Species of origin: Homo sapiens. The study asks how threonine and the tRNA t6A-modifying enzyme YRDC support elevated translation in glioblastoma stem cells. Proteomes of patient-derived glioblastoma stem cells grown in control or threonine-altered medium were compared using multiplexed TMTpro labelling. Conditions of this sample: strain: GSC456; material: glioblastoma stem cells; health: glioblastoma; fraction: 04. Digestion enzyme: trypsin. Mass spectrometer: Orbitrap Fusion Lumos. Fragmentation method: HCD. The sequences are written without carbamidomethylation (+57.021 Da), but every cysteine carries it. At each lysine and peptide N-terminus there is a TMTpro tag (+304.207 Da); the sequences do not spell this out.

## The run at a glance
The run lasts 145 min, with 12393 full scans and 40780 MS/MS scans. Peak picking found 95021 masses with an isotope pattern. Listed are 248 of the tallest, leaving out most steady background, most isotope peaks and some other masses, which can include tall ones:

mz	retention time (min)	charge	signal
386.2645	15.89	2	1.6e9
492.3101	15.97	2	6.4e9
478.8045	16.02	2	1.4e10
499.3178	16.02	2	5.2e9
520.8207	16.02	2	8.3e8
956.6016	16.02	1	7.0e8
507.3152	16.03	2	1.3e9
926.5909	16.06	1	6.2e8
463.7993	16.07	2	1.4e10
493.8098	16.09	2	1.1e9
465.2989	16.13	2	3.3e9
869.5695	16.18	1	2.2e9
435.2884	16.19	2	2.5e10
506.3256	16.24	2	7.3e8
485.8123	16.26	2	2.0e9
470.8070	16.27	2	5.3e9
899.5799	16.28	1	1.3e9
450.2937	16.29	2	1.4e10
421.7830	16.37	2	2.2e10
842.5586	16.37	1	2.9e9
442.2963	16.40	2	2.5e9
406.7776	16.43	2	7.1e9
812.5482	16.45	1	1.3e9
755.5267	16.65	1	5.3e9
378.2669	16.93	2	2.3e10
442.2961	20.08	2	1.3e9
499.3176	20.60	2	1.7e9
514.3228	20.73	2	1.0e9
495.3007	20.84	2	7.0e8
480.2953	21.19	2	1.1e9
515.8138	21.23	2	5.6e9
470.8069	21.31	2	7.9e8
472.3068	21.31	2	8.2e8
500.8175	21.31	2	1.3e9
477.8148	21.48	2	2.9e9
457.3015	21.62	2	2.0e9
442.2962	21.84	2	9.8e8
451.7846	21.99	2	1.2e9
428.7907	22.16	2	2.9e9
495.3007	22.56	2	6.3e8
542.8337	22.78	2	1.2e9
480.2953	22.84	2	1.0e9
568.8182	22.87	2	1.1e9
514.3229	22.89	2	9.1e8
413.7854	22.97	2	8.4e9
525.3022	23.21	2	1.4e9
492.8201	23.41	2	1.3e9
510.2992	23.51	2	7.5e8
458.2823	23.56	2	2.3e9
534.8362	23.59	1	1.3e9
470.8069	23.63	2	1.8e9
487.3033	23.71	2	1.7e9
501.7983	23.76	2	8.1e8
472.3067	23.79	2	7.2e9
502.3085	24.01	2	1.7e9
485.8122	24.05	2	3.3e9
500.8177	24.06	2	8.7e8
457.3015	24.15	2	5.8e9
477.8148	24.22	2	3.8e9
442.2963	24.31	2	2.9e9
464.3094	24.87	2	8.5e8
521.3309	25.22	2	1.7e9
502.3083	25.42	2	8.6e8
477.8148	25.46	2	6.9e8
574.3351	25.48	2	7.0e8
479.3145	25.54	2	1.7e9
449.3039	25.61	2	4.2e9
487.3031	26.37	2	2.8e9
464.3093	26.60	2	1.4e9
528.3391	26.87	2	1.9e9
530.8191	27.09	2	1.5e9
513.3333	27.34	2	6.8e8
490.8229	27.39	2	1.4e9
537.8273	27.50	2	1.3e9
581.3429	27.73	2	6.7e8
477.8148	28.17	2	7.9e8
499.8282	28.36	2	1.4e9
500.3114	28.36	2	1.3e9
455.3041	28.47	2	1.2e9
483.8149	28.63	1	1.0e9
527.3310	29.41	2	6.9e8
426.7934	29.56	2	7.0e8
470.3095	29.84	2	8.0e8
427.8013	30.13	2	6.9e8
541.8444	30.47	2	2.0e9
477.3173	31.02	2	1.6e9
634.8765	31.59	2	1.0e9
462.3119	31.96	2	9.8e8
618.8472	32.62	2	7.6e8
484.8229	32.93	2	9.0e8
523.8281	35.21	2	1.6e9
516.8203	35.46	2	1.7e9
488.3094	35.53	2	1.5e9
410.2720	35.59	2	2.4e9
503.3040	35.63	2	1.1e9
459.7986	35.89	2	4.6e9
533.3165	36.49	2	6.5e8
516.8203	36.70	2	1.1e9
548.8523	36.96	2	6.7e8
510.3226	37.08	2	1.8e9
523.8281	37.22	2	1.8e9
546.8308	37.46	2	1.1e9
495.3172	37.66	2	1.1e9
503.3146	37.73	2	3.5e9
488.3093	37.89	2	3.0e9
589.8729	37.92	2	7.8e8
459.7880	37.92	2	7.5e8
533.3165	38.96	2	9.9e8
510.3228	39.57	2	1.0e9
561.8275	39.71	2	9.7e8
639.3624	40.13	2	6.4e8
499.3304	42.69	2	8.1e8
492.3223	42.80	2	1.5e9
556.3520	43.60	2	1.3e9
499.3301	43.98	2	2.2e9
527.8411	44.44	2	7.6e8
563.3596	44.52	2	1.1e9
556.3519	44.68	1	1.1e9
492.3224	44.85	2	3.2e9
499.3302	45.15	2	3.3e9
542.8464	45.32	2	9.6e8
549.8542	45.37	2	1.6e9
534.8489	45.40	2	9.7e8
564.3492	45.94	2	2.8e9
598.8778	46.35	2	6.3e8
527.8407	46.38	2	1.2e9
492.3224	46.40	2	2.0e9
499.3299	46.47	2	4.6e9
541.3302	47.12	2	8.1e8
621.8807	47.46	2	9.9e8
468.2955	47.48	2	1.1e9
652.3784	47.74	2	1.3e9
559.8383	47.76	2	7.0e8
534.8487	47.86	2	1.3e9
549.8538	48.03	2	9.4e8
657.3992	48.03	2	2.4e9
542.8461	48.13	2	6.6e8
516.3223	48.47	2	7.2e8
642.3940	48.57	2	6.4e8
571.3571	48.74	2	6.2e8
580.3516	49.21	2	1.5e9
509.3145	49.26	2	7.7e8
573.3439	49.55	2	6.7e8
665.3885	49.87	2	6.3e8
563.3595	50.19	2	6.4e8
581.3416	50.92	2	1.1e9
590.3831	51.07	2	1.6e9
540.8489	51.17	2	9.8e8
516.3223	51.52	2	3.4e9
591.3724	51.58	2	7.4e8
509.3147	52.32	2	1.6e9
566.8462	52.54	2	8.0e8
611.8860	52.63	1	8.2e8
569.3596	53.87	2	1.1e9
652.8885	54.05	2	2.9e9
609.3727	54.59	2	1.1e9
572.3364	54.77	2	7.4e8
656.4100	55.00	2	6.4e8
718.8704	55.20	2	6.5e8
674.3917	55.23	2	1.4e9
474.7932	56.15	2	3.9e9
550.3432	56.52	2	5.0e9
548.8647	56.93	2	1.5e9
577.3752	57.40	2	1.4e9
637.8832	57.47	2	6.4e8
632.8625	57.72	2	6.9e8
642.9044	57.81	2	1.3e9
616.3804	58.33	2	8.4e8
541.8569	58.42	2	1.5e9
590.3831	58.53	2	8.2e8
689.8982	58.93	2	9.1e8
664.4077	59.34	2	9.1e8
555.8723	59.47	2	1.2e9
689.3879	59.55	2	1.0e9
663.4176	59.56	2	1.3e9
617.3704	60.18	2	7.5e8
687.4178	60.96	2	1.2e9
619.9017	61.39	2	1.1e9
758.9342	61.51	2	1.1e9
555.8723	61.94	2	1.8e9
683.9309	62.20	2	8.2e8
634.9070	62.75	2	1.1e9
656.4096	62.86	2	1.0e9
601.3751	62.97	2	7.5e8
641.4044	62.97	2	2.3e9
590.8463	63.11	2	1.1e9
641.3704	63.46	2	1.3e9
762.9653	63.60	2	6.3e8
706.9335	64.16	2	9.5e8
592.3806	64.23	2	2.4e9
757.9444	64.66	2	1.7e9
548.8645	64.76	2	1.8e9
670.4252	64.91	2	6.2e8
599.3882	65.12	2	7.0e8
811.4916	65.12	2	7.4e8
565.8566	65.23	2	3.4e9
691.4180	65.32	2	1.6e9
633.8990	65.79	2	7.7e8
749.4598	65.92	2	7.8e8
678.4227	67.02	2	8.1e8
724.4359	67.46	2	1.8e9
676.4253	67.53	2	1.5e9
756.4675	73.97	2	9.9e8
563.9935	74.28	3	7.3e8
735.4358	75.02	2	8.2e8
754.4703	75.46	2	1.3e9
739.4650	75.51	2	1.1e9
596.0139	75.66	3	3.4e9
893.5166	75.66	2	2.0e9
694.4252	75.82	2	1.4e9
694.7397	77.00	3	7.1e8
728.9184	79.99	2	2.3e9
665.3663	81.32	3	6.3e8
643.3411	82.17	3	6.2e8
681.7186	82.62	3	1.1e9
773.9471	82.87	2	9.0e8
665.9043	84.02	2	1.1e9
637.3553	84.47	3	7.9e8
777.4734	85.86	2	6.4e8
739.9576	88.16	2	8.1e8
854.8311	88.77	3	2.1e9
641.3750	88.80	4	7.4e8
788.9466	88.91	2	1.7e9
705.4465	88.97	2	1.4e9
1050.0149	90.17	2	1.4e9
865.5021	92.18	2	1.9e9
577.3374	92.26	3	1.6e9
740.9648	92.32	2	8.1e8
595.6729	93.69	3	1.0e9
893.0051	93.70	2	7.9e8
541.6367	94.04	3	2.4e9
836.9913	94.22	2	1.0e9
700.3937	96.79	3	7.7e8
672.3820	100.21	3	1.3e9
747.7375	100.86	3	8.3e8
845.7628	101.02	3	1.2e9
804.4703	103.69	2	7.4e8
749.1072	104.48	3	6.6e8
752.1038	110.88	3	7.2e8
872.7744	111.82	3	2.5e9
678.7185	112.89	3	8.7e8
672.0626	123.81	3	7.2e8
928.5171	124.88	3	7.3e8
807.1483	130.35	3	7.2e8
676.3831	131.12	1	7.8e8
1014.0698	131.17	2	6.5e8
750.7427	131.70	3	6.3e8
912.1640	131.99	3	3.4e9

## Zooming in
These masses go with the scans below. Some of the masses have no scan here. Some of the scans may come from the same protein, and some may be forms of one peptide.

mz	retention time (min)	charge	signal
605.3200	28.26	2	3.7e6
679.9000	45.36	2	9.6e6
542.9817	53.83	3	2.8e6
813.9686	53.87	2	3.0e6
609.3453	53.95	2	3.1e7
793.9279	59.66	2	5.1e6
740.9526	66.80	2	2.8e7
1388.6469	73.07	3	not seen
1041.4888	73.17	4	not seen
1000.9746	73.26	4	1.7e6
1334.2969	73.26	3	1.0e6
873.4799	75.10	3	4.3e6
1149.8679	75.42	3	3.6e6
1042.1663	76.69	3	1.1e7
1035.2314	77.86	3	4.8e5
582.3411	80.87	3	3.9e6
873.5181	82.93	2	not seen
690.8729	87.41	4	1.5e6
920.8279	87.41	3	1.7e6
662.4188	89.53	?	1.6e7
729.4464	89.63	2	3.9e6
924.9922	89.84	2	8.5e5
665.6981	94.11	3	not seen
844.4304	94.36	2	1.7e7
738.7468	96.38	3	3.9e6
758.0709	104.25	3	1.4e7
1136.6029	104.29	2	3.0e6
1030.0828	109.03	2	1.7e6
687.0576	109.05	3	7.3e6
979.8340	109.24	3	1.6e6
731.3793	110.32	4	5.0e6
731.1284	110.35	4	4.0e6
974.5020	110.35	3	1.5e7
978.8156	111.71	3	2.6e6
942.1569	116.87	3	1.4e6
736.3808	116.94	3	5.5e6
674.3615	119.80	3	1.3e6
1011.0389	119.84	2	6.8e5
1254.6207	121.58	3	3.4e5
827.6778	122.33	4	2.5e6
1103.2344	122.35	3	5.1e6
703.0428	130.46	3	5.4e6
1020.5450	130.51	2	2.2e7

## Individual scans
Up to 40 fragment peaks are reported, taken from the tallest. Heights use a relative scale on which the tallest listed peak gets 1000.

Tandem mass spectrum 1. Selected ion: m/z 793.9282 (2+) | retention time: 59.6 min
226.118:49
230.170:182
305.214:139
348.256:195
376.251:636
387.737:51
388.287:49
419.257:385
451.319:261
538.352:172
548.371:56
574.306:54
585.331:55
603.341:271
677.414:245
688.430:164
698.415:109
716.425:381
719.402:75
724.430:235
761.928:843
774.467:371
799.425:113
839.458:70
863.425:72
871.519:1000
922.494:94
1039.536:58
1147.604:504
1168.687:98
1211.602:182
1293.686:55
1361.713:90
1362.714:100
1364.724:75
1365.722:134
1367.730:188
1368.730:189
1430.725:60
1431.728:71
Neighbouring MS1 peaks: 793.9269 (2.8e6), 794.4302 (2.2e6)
Ions assigned: [(305.214, "whole tag"), (348.256, "a1"), (376.251, "b1"), (451.319, "y1"), (538.352, "y2"), (724.430, "y3"), (761.928, "prec-CH4SO²⁺"), (799.425, "b5-CH4SO"), (839.458, "y4"), (863.425, "b5"), (922.494, "y5-CH4SO"), (1147.604, "y7-CH4SO"), (1211.602, "y7")]
Candidate peptides:
  APQM[Oxidation]DWSK	0.99
From: Na(+)/H(+) exchange regulatory cofactor NHE-RF1 (NHERF1, O14745)

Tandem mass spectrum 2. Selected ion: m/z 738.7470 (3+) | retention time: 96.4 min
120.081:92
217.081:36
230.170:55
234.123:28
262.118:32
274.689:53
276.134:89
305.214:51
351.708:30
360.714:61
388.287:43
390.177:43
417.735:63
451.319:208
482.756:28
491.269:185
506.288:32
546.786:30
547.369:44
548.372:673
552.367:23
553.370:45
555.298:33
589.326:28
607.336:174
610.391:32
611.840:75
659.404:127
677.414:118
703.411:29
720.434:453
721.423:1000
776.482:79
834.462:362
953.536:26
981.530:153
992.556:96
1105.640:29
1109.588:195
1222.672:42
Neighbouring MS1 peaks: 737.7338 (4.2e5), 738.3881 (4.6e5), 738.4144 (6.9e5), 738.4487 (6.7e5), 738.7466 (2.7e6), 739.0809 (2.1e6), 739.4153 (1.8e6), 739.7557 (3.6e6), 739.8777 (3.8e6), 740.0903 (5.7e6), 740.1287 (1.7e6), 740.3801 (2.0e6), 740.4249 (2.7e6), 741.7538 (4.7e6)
Ions assigned: [(120.081, "immonium F"), (217.081, "int SE"), (234.123, "int NF-CO"), (262.118, "int NF"), (274.689, "y2²⁺"), (276.134, "int FQ"), (305.214, "whole tag"), (390.177, "int NFQ"), (451.319, "y1"), (506.288, "b2"), (548.372, "y2"), (589.326, "b3-H2O"), (607.336, "b3"), (659.404, "y3-H2O"), (677.414, "y3"), (776.482, "y4"), (834.462, "b5"), (953.536, "a6"), (981.530, "b6"), (992.556, "y6"), (1105.640, "y7"), (1109.588, "b7"), (1222.672, "b8")]
Candidate peptides:
  SNTLNFQISEVEPK	0.99
From: N-alpha-acetyltransferase 10 (NAA10, P41227) (or a close relative)

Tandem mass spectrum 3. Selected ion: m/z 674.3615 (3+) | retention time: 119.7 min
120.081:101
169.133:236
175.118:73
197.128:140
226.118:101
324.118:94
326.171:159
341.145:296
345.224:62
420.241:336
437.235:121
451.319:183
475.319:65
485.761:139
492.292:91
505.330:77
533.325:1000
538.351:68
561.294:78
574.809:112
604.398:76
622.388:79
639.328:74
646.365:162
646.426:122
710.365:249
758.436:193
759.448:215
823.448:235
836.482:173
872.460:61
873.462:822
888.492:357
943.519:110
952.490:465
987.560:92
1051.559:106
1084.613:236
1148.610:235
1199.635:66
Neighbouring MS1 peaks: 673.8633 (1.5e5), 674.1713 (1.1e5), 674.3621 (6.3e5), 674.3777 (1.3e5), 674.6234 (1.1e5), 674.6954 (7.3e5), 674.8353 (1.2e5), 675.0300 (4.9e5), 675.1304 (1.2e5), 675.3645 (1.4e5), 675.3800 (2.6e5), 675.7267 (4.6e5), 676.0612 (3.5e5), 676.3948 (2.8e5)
Ions assigned: [(120.081, "immonium F"), (169.133, "int PV-CO"), (175.118, "y1"), (197.128, "int PV"), (226.118, "int PQ"), (326.171, "int PVE"), (341.145, "int PQD"), (345.224, "y3"), (420.241, "b1"), (492.292, "y4"), (505.330, "a2"), (533.325, "b2"), (574.809, "y10²⁺"), (639.328, "y5"), (646.365, "y6-CH4SO"), (710.365, "y6"), (758.436, "b4"), (759.448, "y7-CH4SO"), (823.448, "y7"), (873.462, "b5"), (888.492, "y8-CH4SO"), (952.490, "y8"), (987.560, "y9-CH4SO"), (1051.559, "y9"), (1084.613, "y10-CH4SO"), (1148.610, "y10"), (1199.635, "y11-CH4SO")]
Candidate peptides:
  DLPQDPVELAM[Oxidation]FGLR	0.99
From: Evolutionarily conserved signaling intermediate in Toll pathway, mitochondrial (ECSIT, Q9BQ95)

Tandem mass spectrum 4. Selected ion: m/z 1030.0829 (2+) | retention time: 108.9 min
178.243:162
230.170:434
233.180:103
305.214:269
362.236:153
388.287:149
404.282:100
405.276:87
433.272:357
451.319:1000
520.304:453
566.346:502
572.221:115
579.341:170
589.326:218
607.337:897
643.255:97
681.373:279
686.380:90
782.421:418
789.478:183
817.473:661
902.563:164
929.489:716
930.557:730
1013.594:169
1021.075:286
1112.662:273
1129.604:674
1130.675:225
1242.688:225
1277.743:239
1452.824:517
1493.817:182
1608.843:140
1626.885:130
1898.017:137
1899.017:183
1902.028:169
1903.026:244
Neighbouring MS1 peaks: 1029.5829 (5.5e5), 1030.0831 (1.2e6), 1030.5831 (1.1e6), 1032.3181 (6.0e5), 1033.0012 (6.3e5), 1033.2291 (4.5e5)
Ions assigned: [(305.214, "whole tag"), (362.236, "b1"), (405.276, "a2"), (433.272, "b2"), (451.319, "y1"), (520.304, "b3"), (566.346, "y2"), (579.341, "a4"), (589.326, "b4-H2O"), (607.337, "b4"), (681.373, "y3"), (686.380, "b5-H2O"), (782.421, "y4"), (789.478, "a6"), (817.473, "b6"), (902.563, "a7"), (929.489, "y5"), (930.557, "b7"), (1013.594, "b8-H2O"), (1021.075, "prec-H2O²⁺"), (1112.662, "b9-H2O"), (1129.604, "y7"), (1130.675, "b9"), (1242.688, "y8"), (1277.743, "b10"), (1452.824, "y10"), (1493.817, "b12"), (1608.843, "b13"), (1626.885, "y12")]
Candidate peptides:
  GASSPLITVFTDDK	0.99
From: BOS complex subunit NOMO3 (NOMO3, P69849) (or a close relative)

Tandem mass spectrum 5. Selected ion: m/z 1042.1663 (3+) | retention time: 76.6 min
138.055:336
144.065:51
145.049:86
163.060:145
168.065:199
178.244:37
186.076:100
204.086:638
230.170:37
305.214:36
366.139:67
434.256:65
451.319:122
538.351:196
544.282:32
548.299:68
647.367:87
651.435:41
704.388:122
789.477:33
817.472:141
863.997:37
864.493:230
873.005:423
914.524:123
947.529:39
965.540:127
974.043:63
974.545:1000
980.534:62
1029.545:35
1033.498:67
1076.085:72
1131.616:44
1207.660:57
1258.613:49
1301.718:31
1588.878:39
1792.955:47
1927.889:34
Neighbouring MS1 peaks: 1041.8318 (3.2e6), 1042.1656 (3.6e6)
Ions assigned: [(138.055, "HexNAc fragment oxonium"), (144.065, "HexNAc fragment oxonium"), (168.065, "HexNAc-2H2O oxonium"), (186.076, "HexNAc-H2O oxonium"), (204.086, "HexNAc oxonium"), (305.214, "whole tag"), (366.139, "HexHexNAc oxonium"), (434.256, "b1"), (451.319, "y1"), (538.351, "y2"), (548.299, "b2"), (647.367, "b3"), (651.435, "y3"), (704.388, "b4"), (789.477, "a5"), (817.472, "b5"), (873.005, "Y0²⁺"), (974.545, "Y1²⁺"), (980.534, "b6"), (1076.085, "Y2²⁺"), (1207.660, "b8")]
Candidate peptides:
  ENVGIYN[Glycan:HexNAc2Hex6]LSK with an M+1 precursor	0.90
From: BOS complex subunit NOMO3 (NOMO3, P69849) (or a close relative)

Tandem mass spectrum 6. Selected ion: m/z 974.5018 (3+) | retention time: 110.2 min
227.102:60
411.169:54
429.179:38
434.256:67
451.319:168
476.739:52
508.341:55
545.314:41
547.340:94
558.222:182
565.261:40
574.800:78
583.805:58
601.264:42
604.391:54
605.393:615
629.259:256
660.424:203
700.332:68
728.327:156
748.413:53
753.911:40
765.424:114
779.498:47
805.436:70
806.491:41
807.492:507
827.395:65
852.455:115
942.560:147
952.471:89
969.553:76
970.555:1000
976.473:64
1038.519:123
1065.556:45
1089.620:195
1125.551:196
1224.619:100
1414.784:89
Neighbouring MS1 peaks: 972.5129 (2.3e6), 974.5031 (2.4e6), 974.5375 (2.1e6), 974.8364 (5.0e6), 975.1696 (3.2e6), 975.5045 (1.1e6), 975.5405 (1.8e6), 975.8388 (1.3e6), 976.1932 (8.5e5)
Ions assigned: [(429.179, "int PPSM[Oxidation]"), (434.256, "b1"), (451.319, "y1"), (508.341, "y2"), (547.340, "b2"), (558.222, "int PPSM[Oxidation]E"), (605.393, "y3"), (629.259, "int PPSM[Oxidation]EA"), (660.424, "b3"), (765.424, "y4"), (779.498, "a4"), (807.492, "b4"), (827.395, "y13-NH3²⁺"), (852.455, "y5"), (942.560, "a5"), (970.555, "b5"), (976.473, "y16²⁺"), (1038.519, "y7"), (1125.551, "y8"), (1224.619, "y9")]
Candidate peptides:
  ELLFYPPSM[Oxidation]EAVVSGESCPGK	0.99
From: BOS complex subunit NOMO3 (NOMO3, P69849) (or a close relative)
Apparently also in the isolation window: TNLDGM[Oxidation]ITVQLPEVPANENIK, 3+, precursor 974.20. Ions: b4 748.413, b5 805.436, b6 952.471, b7 1065.556, y7 1089.620, y10 1414.784

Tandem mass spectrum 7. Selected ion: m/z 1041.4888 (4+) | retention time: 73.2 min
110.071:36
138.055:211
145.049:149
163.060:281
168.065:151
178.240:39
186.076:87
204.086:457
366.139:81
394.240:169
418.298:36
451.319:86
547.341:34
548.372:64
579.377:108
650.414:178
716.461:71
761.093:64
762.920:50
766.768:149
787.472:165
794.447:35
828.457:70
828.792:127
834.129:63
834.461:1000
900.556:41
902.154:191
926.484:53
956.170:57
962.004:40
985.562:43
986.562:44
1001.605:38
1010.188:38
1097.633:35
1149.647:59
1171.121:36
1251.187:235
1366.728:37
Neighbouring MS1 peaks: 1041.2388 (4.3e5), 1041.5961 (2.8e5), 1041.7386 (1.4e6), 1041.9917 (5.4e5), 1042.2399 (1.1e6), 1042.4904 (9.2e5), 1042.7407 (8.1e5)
Ions assigned: [(110.071, "immonium H"), (138.055, "HexNAc fragment oxonium"), (168.065, "HexNAc-2H2O oxonium"), (186.076, "HexNAc-H2O oxonium"), (204.086, "HexNAc oxonium"), (366.139, "HexHexNAc oxonium"), (394.240, "y4²⁺"), (418.298, "b1"), (451.319, "y1"), (547.341, "b2"), (579.377, "y2"), (650.414, "y3"), (762.920, "y11²⁺"), (766.768, "Y0³⁺"), (787.472, "y4"), (834.461, "Y1³⁺"), (900.556, "y5"), (902.154, "Y2³⁺"), (956.170, "Y3³⁺"), (1001.605, "y6"), (1010.188, "Y4³⁺"), (1149.647, "Y0²⁺"), (1251.187, "Y1²⁺")]
Candidate peptides:
  LEN[Glycan:HexNAc2Hex9]ITTGTYTIHAQK	0.90
From: BOS complex subunit NOMO3 (NOMO3, P69849) (or a close relative)

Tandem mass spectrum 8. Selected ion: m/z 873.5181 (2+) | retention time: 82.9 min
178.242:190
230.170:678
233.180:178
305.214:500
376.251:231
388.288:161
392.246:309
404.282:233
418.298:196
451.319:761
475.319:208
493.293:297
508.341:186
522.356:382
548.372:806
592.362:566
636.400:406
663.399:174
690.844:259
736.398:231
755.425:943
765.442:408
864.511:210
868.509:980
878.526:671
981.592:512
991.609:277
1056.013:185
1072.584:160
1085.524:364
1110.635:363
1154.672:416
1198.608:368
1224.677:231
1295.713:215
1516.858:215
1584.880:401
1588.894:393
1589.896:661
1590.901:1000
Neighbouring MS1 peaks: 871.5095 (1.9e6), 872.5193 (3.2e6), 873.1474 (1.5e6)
Ions assigned: [(305.214, "whole tag"), (392.246, "b1"), (451.319, "y1"), (493.293, "b2"), (522.356, "y2"), (592.362, "b3"), (636.400, "y3"), (755.425, "b4"), (765.442, "y4"), (864.511, "prec-H2O²⁺"), (868.509, "b5"), (878.526, "y5"), (981.592, "b6"), (991.609, "y6"), (1110.635, "b7"), (1154.672, "y7"), (1224.677, "b8"), (1295.713, "b9")]
Candidate peptides:
  STVYIIENAK	0.99
From: Phospholipid-transporting ATPase IG (ATP11C, Q8NB49)

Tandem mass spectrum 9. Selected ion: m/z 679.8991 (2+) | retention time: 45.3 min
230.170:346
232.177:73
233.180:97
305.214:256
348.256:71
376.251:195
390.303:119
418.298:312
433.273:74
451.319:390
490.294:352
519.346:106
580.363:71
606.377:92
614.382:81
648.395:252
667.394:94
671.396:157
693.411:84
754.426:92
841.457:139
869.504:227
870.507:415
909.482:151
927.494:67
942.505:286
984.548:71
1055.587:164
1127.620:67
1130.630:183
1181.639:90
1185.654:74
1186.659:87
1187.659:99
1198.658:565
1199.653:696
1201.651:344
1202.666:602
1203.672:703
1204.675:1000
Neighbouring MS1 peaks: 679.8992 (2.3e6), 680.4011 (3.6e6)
Ions assigned: [(305.214, "whole tag"), (348.256, "a1"), (376.251, "b1"), (451.319, "y1"), (490.294, "b2"), (614.382, "y2"), (869.504, "y5")]
Candidate peptides:
  ANPGTYK	0.95
From: BOS complex subunit NOMO3 (NOMO3, P69849)
Apparently also in the isolation window: LTSSSEK, 2+, precursor 680.40. Ions: b2 519.346, y2 580.363, b3 606.377, y3 667.394, b4 693.411, y4 754.426, y5 841.457, b6 909.482, y6 942.505

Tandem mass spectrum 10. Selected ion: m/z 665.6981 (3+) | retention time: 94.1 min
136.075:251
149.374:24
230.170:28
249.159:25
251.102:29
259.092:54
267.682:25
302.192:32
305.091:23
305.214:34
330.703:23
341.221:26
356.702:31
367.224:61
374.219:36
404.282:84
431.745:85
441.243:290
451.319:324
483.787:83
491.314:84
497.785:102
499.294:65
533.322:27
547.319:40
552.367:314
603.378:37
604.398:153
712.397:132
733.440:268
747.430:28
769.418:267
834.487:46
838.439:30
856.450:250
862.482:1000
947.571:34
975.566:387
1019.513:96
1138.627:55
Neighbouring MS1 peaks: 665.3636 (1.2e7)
Ions assigned: none made
Candidate peptides: no reliable match
Seems to contain ions of: VSLEEIYSGCTK, 3+, precursor 665.36. Ions: y1 451.319, b2 491.314, y2 552.367, b3 604.398, y3 712.397, b4 733.440, y4 769.418, y5 856.450, b5 862.482, b6 975.566, y6 1019.513, b7 1138.627

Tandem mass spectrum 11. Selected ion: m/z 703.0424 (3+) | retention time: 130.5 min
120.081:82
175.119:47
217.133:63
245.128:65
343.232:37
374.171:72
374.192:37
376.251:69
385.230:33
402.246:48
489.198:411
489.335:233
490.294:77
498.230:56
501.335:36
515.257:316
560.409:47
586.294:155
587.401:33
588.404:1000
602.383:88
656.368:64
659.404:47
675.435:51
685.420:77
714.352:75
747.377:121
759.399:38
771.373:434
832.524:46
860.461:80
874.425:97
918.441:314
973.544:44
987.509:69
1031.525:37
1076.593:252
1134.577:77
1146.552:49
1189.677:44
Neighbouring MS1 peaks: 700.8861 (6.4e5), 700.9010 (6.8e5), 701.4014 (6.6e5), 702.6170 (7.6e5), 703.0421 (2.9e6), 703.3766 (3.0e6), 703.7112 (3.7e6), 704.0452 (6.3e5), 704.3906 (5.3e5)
Ions assigned: [(120.081, "immonium F"), (175.119, "y1"), (217.133, "int PF-CO"), (245.128, "int PF"), (374.171, "int PFE"), (376.251, "b1"), (489.198, "int PFED"), (489.335, "b2"), (498.230, "y5-NH3"), (515.257, "y5"), (560.409, "a3"), (586.294, "y6"), (588.404, "b3"), (714.352, "y7"), (771.373, "y8"), (832.524, "b5"), (918.441, "y9"), (1031.525, "y10"), (1076.593, "b7"), (1146.552, "y11"), (1189.677, "b8")]
Candidate peptides:
  ALVPFEDLFGQAPGGER	0.99
From: Evolutionarily conserved signaling intermediate in Toll pathway, mitochondrial (ECSIT, Q9BQ95)

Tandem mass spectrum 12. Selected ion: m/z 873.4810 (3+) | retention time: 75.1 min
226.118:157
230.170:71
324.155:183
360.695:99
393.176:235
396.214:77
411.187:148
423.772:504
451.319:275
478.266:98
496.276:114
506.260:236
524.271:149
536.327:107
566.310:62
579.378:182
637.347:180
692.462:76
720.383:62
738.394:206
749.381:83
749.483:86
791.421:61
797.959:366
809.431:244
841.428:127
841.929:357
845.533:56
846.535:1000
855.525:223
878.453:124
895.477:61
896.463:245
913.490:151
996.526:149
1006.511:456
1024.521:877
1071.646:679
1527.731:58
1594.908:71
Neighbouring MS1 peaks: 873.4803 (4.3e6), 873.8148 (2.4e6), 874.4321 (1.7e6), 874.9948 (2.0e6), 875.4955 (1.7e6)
Ions assigned: [(226.118, "int QP"), (324.155, "int PPE"), (411.187, "int PPES"), (423.772, "y5²⁺"), (451.319, "y1"), (524.271, "int PPESL"), (536.327, "y7²⁺"), (566.310, "b3"), (579.378, "y2"), (637.347, "b4"), (692.462, "y3"), (720.383, "b5-H2O"), (738.394, "b5"), (749.483, "y4"), (791.421, "b6-H2O"), (797.959, "y12²⁺"), (809.431, "b6"), (846.535, "y5"), (878.453, "b7-H2O"), (896.463, "b7"), (996.526, "a8"), (1006.511, "b8-H2O"), (1024.521, "b8"), (1071.646, "y7"), (1594.908, "y12")]
Candidate peptides:
  SSSATASQPPESLPQPGLQK	0.99
From: Protein PRRC2B (PRRC2B, Q5JSZ5)

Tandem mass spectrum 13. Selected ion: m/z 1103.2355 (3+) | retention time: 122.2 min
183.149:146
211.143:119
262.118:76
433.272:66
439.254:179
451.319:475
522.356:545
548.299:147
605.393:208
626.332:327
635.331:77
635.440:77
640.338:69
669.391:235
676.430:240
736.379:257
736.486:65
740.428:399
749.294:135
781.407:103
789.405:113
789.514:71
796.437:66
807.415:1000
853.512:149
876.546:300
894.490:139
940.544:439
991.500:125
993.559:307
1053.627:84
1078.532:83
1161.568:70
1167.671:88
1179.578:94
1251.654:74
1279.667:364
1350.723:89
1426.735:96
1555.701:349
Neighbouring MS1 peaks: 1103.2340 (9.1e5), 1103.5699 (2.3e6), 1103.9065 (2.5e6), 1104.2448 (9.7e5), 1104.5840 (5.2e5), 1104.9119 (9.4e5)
Ions assigned: [(183.149, "int PI-CO"), (211.143, "int PI"), (262.118, "int FN"), (433.272, "b1"), (439.254, "int DPIL"), (451.319, "y1"), (522.356, "y2"), (548.299, "b2"), (605.393, "y3-CH4SO"), (635.331, "b3"), (669.391, "y3"), (676.430, "y4-CH4SO"), (736.379, "b4"), (740.428, "y4"), (789.405, "b5-H2O"), (789.514, "y5-CH4SO"), (807.415, "b5"), (853.512, "y5"), (876.546, "y6-CH4SO"), (940.544, "y6"), (991.500, "b7"), (1053.627, "y7"), (1078.532, "b8"), (1161.568, "b9-H2O"), (1167.671, "y8"), (1179.578, "b9"), (1555.701, "b13")]
Candidate peptides:
  QDSTAPSSTSSSDPILDFNISLAM[Oxidation]AK	0.99
From: Na(+)/H(+) exchange regulatory cofactor NHE-RF1 (NHERF1, O14745)
Apparently also in the isolation window: LM[Oxidation]SELVSNGVQIYQFPTDDDTIAK, 3+, precursor 1103.58. Ions: y3 635.440, y4 736.486, b4 781.407, b5 894.490, b6 993.559, b9 1251.654, y9 1279.667, b10 1350.723, y10 1426.735

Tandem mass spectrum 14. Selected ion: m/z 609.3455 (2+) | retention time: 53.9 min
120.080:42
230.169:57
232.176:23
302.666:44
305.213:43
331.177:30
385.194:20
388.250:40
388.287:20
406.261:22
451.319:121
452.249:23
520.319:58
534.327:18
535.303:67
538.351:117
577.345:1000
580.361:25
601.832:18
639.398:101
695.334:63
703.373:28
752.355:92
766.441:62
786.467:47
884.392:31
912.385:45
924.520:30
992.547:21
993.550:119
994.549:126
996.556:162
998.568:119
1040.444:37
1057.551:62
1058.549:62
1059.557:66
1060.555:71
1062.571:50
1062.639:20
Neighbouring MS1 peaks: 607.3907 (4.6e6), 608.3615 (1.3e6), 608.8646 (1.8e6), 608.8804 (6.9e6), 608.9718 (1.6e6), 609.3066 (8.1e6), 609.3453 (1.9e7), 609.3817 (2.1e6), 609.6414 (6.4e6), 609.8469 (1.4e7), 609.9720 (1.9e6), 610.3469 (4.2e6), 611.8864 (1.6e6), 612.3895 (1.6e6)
Ions assigned: none made
Candidate peptides: none found

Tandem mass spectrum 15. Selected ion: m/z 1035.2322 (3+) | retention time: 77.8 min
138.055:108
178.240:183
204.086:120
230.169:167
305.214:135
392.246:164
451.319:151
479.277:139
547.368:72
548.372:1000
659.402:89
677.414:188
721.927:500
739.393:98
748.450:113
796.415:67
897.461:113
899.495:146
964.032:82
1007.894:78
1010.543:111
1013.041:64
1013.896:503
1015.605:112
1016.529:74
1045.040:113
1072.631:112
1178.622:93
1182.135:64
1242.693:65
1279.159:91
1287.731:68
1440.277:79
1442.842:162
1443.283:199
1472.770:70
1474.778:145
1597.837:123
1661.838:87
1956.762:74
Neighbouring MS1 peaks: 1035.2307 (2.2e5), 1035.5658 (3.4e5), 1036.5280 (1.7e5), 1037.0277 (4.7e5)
Ions assigned: [(305.214, "whole tag"), (392.246, "b1"), (451.319, "y1"), (479.277, "b2"), (548.372, "y2"), (659.402, "y3-H2O"), (677.414, "y3"), (721.927, "b8²⁺"), (739.393, "b4"), (748.450, "y4"), (796.415, "b5"), (897.461, "b6"), (899.495, "b11²⁺"), (1010.543, "b7"), (1013.896, "prec-CH4SO³⁺"), (1015.605, "y7"), (1016.529, "b13²⁺"), (1045.040, "b14²⁺"), (1072.631, "y8"), (1178.622, "b17²⁺"), (1242.693, "y10-CH4SO"), (1442.842, "b8"), (1597.837, "y13-CH4SO"), (1661.838, "y13")]
Candidate peptides:
  SSPYGTLKPEEM[Oxidation]SGPGLAEPK	0.99
From: Protein PRRC2B (PRRC2B, Q5JSZ5)

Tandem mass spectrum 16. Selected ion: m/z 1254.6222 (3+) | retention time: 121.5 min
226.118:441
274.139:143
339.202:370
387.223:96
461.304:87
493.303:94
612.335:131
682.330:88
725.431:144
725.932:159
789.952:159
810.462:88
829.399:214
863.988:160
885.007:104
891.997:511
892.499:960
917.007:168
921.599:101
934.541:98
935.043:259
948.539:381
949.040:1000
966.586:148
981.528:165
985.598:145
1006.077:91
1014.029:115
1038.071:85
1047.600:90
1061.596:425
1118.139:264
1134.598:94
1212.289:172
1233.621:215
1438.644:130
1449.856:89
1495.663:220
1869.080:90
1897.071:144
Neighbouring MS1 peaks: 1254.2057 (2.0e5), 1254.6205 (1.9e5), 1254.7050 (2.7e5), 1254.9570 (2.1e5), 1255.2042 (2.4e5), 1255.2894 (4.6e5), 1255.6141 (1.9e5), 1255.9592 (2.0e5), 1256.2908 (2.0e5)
Ions assigned: [(493.303, "b3²⁺"), (682.330, "y5"), (829.399, "y6"), (921.599, "b3-CH4SO"), (985.598, "b3"), (1438.644, "y11"), (1495.663, "y12")]
Candidate peptides:
  M[Oxidation]TKPPVQEM[Oxidation]VDELQGPFSYDFSYWAR	0.60
From: BOS complex subunit NOMO3 (NOMO3, P69849) (or a close relative), if the peptide is right

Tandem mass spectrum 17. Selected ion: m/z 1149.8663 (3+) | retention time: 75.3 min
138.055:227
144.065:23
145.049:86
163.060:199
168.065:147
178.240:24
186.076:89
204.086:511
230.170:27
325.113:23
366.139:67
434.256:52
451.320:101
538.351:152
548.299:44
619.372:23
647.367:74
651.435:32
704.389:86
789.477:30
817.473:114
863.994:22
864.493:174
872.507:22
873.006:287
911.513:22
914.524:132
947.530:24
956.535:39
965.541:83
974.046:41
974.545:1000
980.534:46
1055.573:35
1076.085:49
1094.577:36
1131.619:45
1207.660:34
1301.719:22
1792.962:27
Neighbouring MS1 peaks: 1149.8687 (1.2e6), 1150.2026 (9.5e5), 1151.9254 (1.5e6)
Ions assigned: [(138.055, "HexNAc fragment oxonium"), (144.065, "HexNAc fragment oxonium"), (168.065, "HexNAc-2H2O oxonium"), (186.076, "HexNAc-H2O oxonium"), (204.086, "HexNAc oxonium"), (366.139, "HexHexNAc oxonium"), (434.256, "b1"), (451.320, "y1"), (538.351, "y2"), (548.299, "b2"), (619.372, "a3"), (647.367, "b3"), (651.435, "y3"), (704.389, "b4"), (789.477, "a5"), (817.473, "b5"), (873.006, "Y0²⁺"), (911.513, "y5-NH3"), (974.545, "Y1²⁺"), (980.534, "b6"), (1076.085, "Y2²⁺"), (1094.577, "b7"), (1207.660, "b8")]
Candidate peptides:
  ENVGIYN[Glycan:HexNAc2Hex8]LSK	0.90
From: BOS complex subunit NOMO3 (NOMO3, P69849) (or a close relative)

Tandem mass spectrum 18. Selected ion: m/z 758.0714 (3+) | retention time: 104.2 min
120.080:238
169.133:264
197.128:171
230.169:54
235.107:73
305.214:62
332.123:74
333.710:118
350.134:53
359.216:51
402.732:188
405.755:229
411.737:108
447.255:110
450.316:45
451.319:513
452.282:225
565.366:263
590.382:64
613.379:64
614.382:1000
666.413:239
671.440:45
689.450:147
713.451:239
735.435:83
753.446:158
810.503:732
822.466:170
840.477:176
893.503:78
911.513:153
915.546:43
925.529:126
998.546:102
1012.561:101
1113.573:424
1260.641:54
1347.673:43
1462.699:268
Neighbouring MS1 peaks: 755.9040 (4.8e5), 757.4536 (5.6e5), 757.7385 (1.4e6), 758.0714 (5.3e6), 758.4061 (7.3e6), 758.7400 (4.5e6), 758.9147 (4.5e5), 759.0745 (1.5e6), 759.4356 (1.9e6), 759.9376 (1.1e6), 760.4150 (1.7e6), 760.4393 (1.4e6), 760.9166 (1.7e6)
Ions assigned: [(120.080, "immonium F"), (169.133, "int PV-CO"), (197.128, "int PV"), (235.107, "int FS"), (305.214, "whole tag"), (332.123, "int SDF-H2O"), (350.134, "int SDF"), (405.755, "y4²⁺"), (451.319, "y1"), (452.282, "b1"), (565.366, "b2"), (614.382, "y2"), (666.413, "b3"), (713.451, "y3"), (735.435, "b4-H2O"), (753.446, "b4"), (810.503, "y4"), (822.466, "b5-H2O"), (840.477, "b5"), (893.503, "b6-H2O"), (911.513, "b6"), (925.529, "y5"), (998.546, "b7"), (1012.561, "y6"), (1113.573, "b8"), (1260.641, "b9"), (1347.673, "b10"), (1462.699, "b11")]
Candidate peptides:
  FITSSASDFSDPVYK	0.99
From: 3'-5' exoribonuclease 1 (ERI1, Q8IV48)

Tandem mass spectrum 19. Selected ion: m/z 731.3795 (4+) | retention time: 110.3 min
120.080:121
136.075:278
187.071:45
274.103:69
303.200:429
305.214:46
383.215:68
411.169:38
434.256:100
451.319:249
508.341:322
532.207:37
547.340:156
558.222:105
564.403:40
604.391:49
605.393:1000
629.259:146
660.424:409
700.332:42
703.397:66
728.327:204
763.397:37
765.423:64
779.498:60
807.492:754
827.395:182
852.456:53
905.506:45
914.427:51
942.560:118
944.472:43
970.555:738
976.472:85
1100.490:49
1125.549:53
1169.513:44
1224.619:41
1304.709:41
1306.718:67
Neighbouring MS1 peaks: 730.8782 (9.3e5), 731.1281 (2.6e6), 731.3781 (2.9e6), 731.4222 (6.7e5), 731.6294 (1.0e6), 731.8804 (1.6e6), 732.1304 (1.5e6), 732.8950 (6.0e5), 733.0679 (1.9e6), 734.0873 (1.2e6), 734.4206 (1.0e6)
Ions assigned: [(120.080, "immonium F"), (136.075, "immonium Y"), (187.071, "int GE"), (274.103, "int SGE"), (303.200, "y3²⁺"), (305.214, "whole tag"), (383.215, "y4²⁺"), (434.256, "b1"), (451.319, "y1"), (508.341, "y2"), (532.207, "int PSM[Oxidation]EA"), (547.340, "b2"), (558.222, "int PPSM[Oxidation]E"), (605.393, "y3"), (629.259, "int PPSM[Oxidation]EA"), (660.424, "b3"), (765.423, "y4"), (779.498, "a4"), (807.492, "b4"), (827.395, "y13-NH3²⁺"), (852.456, "y5"), (942.560, "a5"), (944.472, "y16-CH4SO²⁺"), (970.555, "b5"), (976.472, "y16²⁺"), (1125.549, "y8"), (1224.619, "y9")]
Candidate peptides:
  ELLFYPPSM[Oxidation]EAVVSGESCPGK with an M+1 precursor	0.95
From: BOS complex subunit NOMO3 (NOMO3, P69849) (or a close relative)

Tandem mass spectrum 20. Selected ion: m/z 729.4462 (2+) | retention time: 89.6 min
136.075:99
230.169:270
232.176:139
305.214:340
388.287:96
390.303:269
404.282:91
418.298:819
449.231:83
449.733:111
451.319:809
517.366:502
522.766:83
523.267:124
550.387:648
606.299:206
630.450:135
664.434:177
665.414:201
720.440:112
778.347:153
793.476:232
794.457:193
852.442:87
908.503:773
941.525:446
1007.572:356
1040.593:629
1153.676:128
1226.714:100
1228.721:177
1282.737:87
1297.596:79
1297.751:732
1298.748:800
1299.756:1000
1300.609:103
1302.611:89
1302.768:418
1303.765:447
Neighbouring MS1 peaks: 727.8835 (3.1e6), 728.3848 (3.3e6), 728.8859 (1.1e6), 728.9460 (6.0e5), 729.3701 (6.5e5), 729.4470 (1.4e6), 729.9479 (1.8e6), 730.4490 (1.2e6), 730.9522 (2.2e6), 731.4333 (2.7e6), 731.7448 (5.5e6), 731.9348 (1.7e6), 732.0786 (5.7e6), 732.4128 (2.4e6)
Ions assigned: [(305.214, "whole tag"), (404.282, "b1"), (451.319, "y1"), (517.366, "b2"), (550.387, "y2"), (664.434, "b3"), (665.414, "y3"), (720.440, "prec-H2O²⁺"), (793.476, "b4"), (794.457, "y4"), (908.503, "b5"), (941.525, "y5"), (1007.572, "b6")]
Candidate peptides:
  VLFEDVK	0.50
  VFLEDVK	0.20
The order of two neighbouring residues is in doubt.

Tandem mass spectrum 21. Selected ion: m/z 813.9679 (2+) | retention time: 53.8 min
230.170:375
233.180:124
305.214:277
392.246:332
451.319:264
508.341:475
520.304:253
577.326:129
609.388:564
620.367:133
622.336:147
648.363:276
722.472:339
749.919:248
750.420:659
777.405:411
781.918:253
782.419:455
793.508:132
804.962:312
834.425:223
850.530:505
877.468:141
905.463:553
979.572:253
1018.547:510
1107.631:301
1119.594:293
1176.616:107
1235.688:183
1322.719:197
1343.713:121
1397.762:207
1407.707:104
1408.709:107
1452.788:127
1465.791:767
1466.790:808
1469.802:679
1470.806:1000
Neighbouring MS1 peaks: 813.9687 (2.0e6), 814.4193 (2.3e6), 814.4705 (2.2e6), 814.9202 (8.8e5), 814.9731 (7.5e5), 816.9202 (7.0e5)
Ions assigned: [(305.214, "whole tag"), (392.246, "b1"), (451.319, "y1"), (508.341, "y2"), (520.304, "b2"), (577.326, "b3"), (609.388, "y3"), (620.367, "a4"), (648.363, "b4"), (722.472, "y4"), (777.405, "b5"), (793.508, "y5"), (804.962, "prec-H2O²⁺"), (834.425, "b6"), (850.530, "y6"), (877.468, "a7"), (905.463, "b7"), (979.572, "y7"), (1018.547, "b8"), (1107.631, "y9"), (1119.594, "b9"), (1176.616, "b10"), (1235.688, "y10")]
Candidate peptides:
  SQGAEGALTGK	0.99
From: Nuclease EXOG, mitochondrial (EXOG, Q9Y2C4)

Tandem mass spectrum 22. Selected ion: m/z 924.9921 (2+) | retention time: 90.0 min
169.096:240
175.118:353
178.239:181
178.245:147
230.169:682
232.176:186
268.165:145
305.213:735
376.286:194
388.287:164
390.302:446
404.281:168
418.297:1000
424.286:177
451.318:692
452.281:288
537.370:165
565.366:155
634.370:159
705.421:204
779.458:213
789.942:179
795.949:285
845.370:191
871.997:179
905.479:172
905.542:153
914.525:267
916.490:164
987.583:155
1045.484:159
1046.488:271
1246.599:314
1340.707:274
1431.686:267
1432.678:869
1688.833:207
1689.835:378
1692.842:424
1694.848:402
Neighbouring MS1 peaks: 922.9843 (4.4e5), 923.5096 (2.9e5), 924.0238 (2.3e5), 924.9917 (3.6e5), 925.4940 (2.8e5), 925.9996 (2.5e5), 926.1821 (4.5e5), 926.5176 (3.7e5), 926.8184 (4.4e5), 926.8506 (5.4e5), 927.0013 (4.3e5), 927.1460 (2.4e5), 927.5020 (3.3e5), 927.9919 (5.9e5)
Ions assigned: [(175.118, "y1"), (305.213, "whole tag"), (390.302, "a1"), (418.297, "b1"), (705.421, "b3"), (845.370, "y7"), (905.542, "b5"), (1045.484, "y9"), (1431.686, "y12")]
Candidate peptides:
  IWTVTVSPEQNDR	0.99
From: (Lyso)-N-acylphosphatidylethanolamine lipase (ABHD4, Q8TB40)

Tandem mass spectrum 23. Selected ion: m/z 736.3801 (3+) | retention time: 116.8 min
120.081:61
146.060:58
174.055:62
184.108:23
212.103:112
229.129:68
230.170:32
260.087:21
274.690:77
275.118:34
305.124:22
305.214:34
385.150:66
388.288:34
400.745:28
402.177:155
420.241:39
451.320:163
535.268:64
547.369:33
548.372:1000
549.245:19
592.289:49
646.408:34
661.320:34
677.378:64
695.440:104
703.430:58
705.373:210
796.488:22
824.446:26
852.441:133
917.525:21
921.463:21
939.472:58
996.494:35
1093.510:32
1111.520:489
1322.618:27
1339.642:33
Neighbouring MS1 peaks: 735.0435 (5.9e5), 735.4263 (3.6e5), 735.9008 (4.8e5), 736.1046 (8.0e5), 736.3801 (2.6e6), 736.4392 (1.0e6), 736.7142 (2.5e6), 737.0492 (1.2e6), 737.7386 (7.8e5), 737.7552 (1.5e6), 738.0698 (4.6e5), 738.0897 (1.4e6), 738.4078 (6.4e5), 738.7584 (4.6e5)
Ions assigned: none made
Candidate peptides: unassigned

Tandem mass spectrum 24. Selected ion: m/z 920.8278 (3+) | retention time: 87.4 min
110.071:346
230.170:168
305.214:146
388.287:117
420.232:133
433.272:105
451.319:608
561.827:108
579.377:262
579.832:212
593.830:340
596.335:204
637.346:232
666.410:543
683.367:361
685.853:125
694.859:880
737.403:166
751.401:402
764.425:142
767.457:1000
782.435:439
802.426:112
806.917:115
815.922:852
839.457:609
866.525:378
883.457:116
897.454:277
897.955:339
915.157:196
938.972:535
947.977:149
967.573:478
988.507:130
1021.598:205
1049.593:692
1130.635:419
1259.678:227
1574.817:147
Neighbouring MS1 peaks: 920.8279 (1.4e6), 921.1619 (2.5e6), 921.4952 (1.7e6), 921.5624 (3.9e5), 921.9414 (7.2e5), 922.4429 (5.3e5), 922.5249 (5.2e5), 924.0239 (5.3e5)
Ions assigned: [(110.071, "immonium H"), (305.214, "whole tag"), (433.272, "b2"), (451.319, "y1"), (579.377, "y2"), (593.830, "b9²⁺"), (596.335, "b3"), (637.346, "b10²⁺"), (666.410, "y3"), (683.367, "b4"), (685.853, "b11-H2O²⁺"), (694.859, "b11²⁺"), (751.401, "b12²⁺"), (764.425, "b5-H2O"), (767.457, "y4"), (782.435, "b5"), (806.917, "b13-H2O²⁺"), (815.922, "b13²⁺"), (839.457, "b6"), (866.525, "y5"), (897.454, "b14²⁺"), (897.955, "b14²⁺+i"), (915.157, "prec-NH3³⁺"), (938.972, "b15-H2O²⁺"), (947.977, "b15²⁺"), (967.573, "y6"), (988.507, "b16-H2O²⁺"), (1021.598, "a8"), (1049.593, "b8"), (1130.635, "y7"), (1259.678, "y8"), (1574.817, "y11")]
Candidate peptides:
  GAYSVGPLHSDLEYTVTSQK	0.99
From: BOS complex subunit NOMO3 (NOMO3, P69849) (or a close relative)

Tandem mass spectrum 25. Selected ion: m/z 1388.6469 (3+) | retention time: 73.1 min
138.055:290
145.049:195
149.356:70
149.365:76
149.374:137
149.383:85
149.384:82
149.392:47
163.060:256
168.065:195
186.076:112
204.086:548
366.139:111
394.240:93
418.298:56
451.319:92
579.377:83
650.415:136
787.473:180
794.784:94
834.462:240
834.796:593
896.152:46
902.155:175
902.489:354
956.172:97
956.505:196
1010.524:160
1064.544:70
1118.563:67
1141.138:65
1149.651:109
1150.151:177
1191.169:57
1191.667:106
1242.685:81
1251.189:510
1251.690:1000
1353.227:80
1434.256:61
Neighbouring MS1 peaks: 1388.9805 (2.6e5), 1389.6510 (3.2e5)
Ions assigned: [(138.055, "HexNAc fragment oxonium"), (168.065, "HexNAc-2H2O oxonium"), (186.076, "HexNAc-H2O oxonium"), (204.086, "HexNAc oxonium"), (366.139, "HexHexNAc oxonium"), (394.240, "y4²⁺"), (418.298, "b1"), (451.319, "y1"), (579.377, "y2"), (650.415, "y3"), (787.473, "y4"), (834.462, "Y1³⁺"), (834.796, "Y1³⁺+i"), (902.155, "Y2³⁺"), (902.489, "Y2³⁺+i"), (956.172, "Y3³⁺"), (956.505, "Y3³⁺+i"), (1149.651, "Y0²⁺"), (1150.151, "Y0²⁺+i"), (1251.189, "Y1²⁺"), (1251.690, "Y1²⁺+i")]
Candidate peptides:
  LEN[Glycan:HexNAc2Hex9]ITTGTYTIHAQK with an M+1 precursor	0.90
From: BOS complex subunit NOMO3 (NOMO3, P69849) (or a close relative)

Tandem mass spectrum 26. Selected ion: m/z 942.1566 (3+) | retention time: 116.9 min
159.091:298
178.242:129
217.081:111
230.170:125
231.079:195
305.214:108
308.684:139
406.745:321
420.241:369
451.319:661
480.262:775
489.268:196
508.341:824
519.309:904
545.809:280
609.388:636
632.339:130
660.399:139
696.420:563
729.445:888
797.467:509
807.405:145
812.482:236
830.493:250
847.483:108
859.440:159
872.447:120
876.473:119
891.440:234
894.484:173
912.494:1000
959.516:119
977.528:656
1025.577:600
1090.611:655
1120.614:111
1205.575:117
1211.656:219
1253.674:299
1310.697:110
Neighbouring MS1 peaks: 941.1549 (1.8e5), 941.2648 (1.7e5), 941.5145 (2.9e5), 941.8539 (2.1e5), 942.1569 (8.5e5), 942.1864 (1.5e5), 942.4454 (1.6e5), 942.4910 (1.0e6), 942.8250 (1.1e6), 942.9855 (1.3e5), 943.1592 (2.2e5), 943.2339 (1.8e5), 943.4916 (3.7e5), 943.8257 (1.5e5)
Ions assigned: [(159.091, "immonium W"), (217.081, "int DT"), (305.214, "whole tag"), (420.241, "b1"), (451.319, "y1"), (508.341, "y2"), (519.309, "b2"), (609.388, "y3"), (696.420, "y4"), (729.445, "b4"), (797.467, "y5"), (812.482, "b5-H2O"), (830.493, "b5"), (894.484, "y6-H2O"), (912.494, "y6"), (959.516, "b6-H2O"), (977.528, "b6"), (1025.577, "y7"), (1090.611, "b7"), (1211.656, "y8"), (1253.674, "b8"), (1310.697, "b9")]
Candidate peptides:
  DVPITM[Oxidation]IYGSDTWIDTSTGK	0.99
From: (Lyso)-N-acylphosphatidylethanolamine lipase (ABHD4, Q8TB40)

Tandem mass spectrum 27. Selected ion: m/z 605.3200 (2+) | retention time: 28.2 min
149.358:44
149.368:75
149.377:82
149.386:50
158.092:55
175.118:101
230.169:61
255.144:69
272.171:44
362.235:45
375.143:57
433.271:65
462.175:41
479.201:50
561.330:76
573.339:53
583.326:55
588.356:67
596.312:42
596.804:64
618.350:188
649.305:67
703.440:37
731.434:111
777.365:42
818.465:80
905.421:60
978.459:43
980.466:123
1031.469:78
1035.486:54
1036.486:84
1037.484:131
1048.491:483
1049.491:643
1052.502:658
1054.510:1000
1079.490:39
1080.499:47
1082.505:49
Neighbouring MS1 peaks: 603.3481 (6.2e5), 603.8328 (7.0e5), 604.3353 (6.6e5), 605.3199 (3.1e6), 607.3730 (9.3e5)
Ions assigned: [(158.092, "y1-NH3"), (175.118, "y1"), (362.235, "b1"), (375.143, "y3-NH3"), (433.271, "b2"), (462.175, "y4-NH3"), (479.201, "y4"), (561.330, "b3"), (596.312, "prec-H2O²⁺"), (596.804, "prec-NH3²⁺"), (618.350, "b4"), (649.305, "y6"), (703.440, "a5"), (731.434, "b5"), (777.365, "y7"), (818.465, "b6")]
Candidate peptides:
  GAQGISCGR	0.99
From: Enhancer of mRNA-decapping protein 3 (EDC3, Q96F86)

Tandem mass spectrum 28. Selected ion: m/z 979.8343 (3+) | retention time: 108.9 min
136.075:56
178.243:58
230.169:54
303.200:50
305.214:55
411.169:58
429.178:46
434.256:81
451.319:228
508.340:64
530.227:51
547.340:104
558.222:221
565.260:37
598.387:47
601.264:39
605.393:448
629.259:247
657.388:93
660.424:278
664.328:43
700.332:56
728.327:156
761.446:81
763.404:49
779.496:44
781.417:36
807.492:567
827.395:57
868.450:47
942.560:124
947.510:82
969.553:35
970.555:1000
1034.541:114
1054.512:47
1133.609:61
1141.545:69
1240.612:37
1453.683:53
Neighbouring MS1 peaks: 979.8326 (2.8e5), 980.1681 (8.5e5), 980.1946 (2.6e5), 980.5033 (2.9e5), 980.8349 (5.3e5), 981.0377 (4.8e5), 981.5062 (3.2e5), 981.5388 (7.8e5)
Ions assigned: none made
Candidate peptides: unknown

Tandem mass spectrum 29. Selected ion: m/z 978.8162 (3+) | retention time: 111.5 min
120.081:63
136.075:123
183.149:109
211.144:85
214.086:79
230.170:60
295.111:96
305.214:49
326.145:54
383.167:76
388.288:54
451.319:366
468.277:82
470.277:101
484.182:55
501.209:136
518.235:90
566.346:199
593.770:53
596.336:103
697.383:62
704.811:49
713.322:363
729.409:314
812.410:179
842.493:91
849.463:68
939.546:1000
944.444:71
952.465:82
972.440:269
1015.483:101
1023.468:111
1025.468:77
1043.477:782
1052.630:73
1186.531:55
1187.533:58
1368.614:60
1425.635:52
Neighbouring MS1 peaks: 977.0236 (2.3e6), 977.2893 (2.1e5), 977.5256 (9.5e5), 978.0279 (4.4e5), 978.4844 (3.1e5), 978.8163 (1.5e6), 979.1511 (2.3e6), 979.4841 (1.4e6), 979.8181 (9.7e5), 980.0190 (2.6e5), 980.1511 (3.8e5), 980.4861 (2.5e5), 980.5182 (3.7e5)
Ions assigned: [(120.081, "immonium F"), (136.075, "immonium Y"), (183.149, "int IP-CO"), (211.144, "int IP"), (295.111, "int FM[Oxidation]"), (305.214, "whole tag"), (326.145, "int PNN"), (383.167, "int PNNG"), (451.319, "y1"), (468.277, "b1"), (470.277, "y5²⁺"), (566.346, "y2"), (596.336, "b2"), (697.383, "b3"), (729.409, "y3"), (812.410, "b4"), (842.493, "y4"), (939.546, "y5"), (944.444, "a5"), (972.440, "b5"), (1015.483, "a6"), (1025.468, "b6-H2O"), (1043.477, "b6"), (1052.630, "y6"), (1368.614, "b9"), (1425.635, "b10")]
Candidate peptides:
  YQTDCAPNNGYFM[Oxidation]IPLYDK	0.99
From: BOS complex subunit NOMO3 (NOMO3, P69849) (or a close relative)

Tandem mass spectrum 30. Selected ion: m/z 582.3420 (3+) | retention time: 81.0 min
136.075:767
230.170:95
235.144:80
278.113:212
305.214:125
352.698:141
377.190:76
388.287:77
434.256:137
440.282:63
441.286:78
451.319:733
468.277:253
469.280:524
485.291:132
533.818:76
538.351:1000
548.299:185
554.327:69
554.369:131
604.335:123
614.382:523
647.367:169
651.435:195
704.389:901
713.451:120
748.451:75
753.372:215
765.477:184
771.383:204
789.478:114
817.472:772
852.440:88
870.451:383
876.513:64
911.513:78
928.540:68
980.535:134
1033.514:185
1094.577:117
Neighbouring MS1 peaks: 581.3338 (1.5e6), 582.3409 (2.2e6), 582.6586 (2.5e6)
Ions assigned: [(136.075, "immonium Y"), (278.113, "int YN"), (305.214, "whole tag"), (434.256, "b1"), (451.319, "y1"), (538.351, "y2"), (548.299, "b2"), (647.367, "b3"), (651.435, "y3"), (704.389, "b4"), (748.451, "y4-NH3"), (765.477, "y4"), (789.478, "a5"), (817.472, "b5"), (911.513, "y5-NH3"), (928.540, "y5"), (980.535, "b6"), (1094.577, "b7")]
Candidate peptides:
  ENVGIYNLSK	0.99
From: BOS complex subunit NOMO3 (NOMO3, P69849) (or a close relative)

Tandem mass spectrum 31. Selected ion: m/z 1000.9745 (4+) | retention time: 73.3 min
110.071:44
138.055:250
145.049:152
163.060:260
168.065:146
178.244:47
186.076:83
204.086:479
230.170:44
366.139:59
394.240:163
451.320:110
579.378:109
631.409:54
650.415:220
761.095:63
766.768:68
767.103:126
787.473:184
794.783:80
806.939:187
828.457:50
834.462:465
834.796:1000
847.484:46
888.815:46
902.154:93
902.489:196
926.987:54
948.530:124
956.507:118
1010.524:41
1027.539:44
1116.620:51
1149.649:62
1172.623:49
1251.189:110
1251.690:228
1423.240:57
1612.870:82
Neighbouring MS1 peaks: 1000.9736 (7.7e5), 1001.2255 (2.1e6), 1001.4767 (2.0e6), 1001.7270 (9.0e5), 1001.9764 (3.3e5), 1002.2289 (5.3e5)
Ions assigned: [(110.071, "immonium H"), (138.055, "HexNAc fragment oxonium"), (168.065, "HexNAc-2H2O oxonium"), (186.076, "HexNAc-H2O oxonium"), (204.086, "HexNAc oxonium"), (366.139, "HexHexNAc oxonium"), (394.240, "y4²⁺"), (451.320, "y1"), (579.378, "y2"), (650.415, "y3"), (766.768, "Y0³⁺"), (767.103, "Y0³⁺+i"), (787.473, "y4"), (834.462, "Y1³⁺"), (834.796, "Y1³⁺+i"), (902.154, "Y2³⁺"), (902.489, "Y2³⁺+i"), (1116.620, "b8-H2O"), (1149.649, "Y0²⁺"), (1251.189, "Y1²⁺"), (1251.690, "Y1²⁺+i")]
Candidate peptides:
  LEN[Glycan:HexNAc2Hex8]ITTGTYTIHAQK	0.90
From: BOS complex subunit NOMO3 (NOMO3, P69849) (or a close relative)

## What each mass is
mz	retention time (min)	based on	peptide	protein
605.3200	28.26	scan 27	GAQGISCGR	EDC3
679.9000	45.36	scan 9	ANPGTYK	NOMO3
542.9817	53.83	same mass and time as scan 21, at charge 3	SQGAEGALTGK	EXOG
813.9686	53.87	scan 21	SQGAEGALTGK	EXOG
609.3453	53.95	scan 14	unassigned	-
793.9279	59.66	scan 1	APQM[Oxidation]DWSK	NHERF1
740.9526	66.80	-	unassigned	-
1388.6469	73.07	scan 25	LEN[Glycan:HexNAc2Hex9]ITTGTYTIHAQK with an M+1 precursor	NOMO3 (or a close relative)
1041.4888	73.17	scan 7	LEN[Glycan:HexNAc2Hex9]ITTGTYTIHAQK	NOMO3 (or a close relative)
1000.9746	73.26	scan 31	LEN[Glycan:HexNAc2Hex8]ITTGTYTIHAQK	NOMO3 (or a close relative)
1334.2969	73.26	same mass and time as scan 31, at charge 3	LEN[Glycan:HexNAc2Hex8]ITTGTYTIHAQK	NOMO3 (or a close relative)
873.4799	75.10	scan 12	SSSATASQPPESLPQPGLQK	PRRC2B
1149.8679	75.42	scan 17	ENVGIYN[Glycan:HexNAc2Hex8]LSK	NOMO3 (or a close relative)
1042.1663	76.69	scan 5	ENVGIYN[Glycan:HexNAc2Hex6]LSK with an M+1 precursor	NOMO3 (or a close relative)
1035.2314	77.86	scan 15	SSPYGTLKPEEM[Oxidation]SGPGLAEPK	PRRC2B
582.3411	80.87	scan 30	ENVGIYNLSK	NOMO3 (or a close relative)
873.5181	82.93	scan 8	STVYIIENAK	ATP11C
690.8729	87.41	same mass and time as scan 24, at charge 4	GAYSVGPLHSDLEYTVTSQK	NOMO3 (or a close relative)
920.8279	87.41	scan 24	GAYSVGPLHSDLEYTVTSQK	NOMO3 (or a close relative)
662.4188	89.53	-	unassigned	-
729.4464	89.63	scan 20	VLFEDVK (uncertain)	-
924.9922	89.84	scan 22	IWTVTVSPEQNDR	ABHD4
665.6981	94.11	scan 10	unassigned	-
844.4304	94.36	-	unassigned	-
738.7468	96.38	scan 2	SNTLNFQISEVEPK	NAA10 (or a close relative)
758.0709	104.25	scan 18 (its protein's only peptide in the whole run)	FITSSASDFSDPVYK	ERI1 (rests on one peptide)
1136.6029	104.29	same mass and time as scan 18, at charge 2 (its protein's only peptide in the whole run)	FITSSASDFSDPVYK	ERI1 (rests on one peptide)
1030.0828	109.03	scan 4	GASSPLITVFTDDK	NOMO3 (or a close relative)
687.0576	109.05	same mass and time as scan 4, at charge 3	GASSPLITVFTDDK	NOMO3 (or a close relative)
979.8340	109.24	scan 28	unassigned	-
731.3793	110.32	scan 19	ELLFYPPSM[Oxidation]EAVVSGESCPGK with an M+1 precursor	NOMO3 (or a close relative)
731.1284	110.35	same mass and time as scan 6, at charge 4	ELLFYPPSM[Oxidation]EAVVSGESCPGK	NOMO3 (or a close relative)
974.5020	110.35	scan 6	ELLFYPPSM[Oxidation]EAVVSGESCPGK	NOMO3 (or a close relative)
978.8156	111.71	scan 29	YQTDCAPNNGYFM[Oxidation]IPLYDK	NOMO3 (or a close relative)
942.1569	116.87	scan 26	DVPITM[Oxidation]IYGSDTWIDTSTGK	ABHD4
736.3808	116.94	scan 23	unassigned	-
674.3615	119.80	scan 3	DLPQDPVELAM[Oxidation]FGLR	ECSIT
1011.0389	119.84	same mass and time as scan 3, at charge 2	DLPQDPVELAM[Oxidation]FGLR	ECSIT
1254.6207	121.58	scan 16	M[Oxidation]TKPPVQEM[Oxidation]VDELQGPFSYDFSYWAR (uncertain)	NOMO3 (or a close relative), if the peptide is right
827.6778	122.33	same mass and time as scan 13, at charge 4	QDSTAPSSTSSSDPILDFNISLAM[Oxidation]AK	NHERF1
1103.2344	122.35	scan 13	QDSTAPSSTSSSDPILDFNISLAM[Oxidation]AK	NHERF1
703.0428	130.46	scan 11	ALVPFEDLFGQAPGGER	ECSIT
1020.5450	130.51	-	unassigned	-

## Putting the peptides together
- Scans 1 and 13: 2 peptides of Na(+)/H(+) exchange regulatory cofactor NHE-RF1 (NHERF1, O14745). These scans cover residues 306-331 and 343-350 of its 358 residues.
- Scans 3 and 11: 2 peptides of Evolutionarily conserved signaling intermediate in Toll pathway, mitochondrial (ECSIT, Q9BQ95). These scans cover residues 68-84 and 218-232 of its 431 residues.
- Scans 4, 5, 6, 7, 9, 17, 19, 24, 25, 29, 30 and 31: 7 peptides of BOS complex subunit NOMO3 (NOMO3, P69849). These scans cover residues 67-85, 367-381, 457-463, 612-621, 771-791 and 822-855 of its 1222 residues. 6 of the peptides could also come from a close relative. Scan 16 may belong here too.
- Scans 12 and 15: 2 peptides of Protein PRRC2B (PRRC2B, Q5JSZ5). These scans cover residues 98-117 and 1690-1710 of its 2229 residues.
- Scans 22 and 26: 2 peptides of (Lyso)-N-acylphosphatidylethanolamine lipase (ABHD4, Q8TB40). These scans cover residues 56-68 and 280-299 of its 342 residues.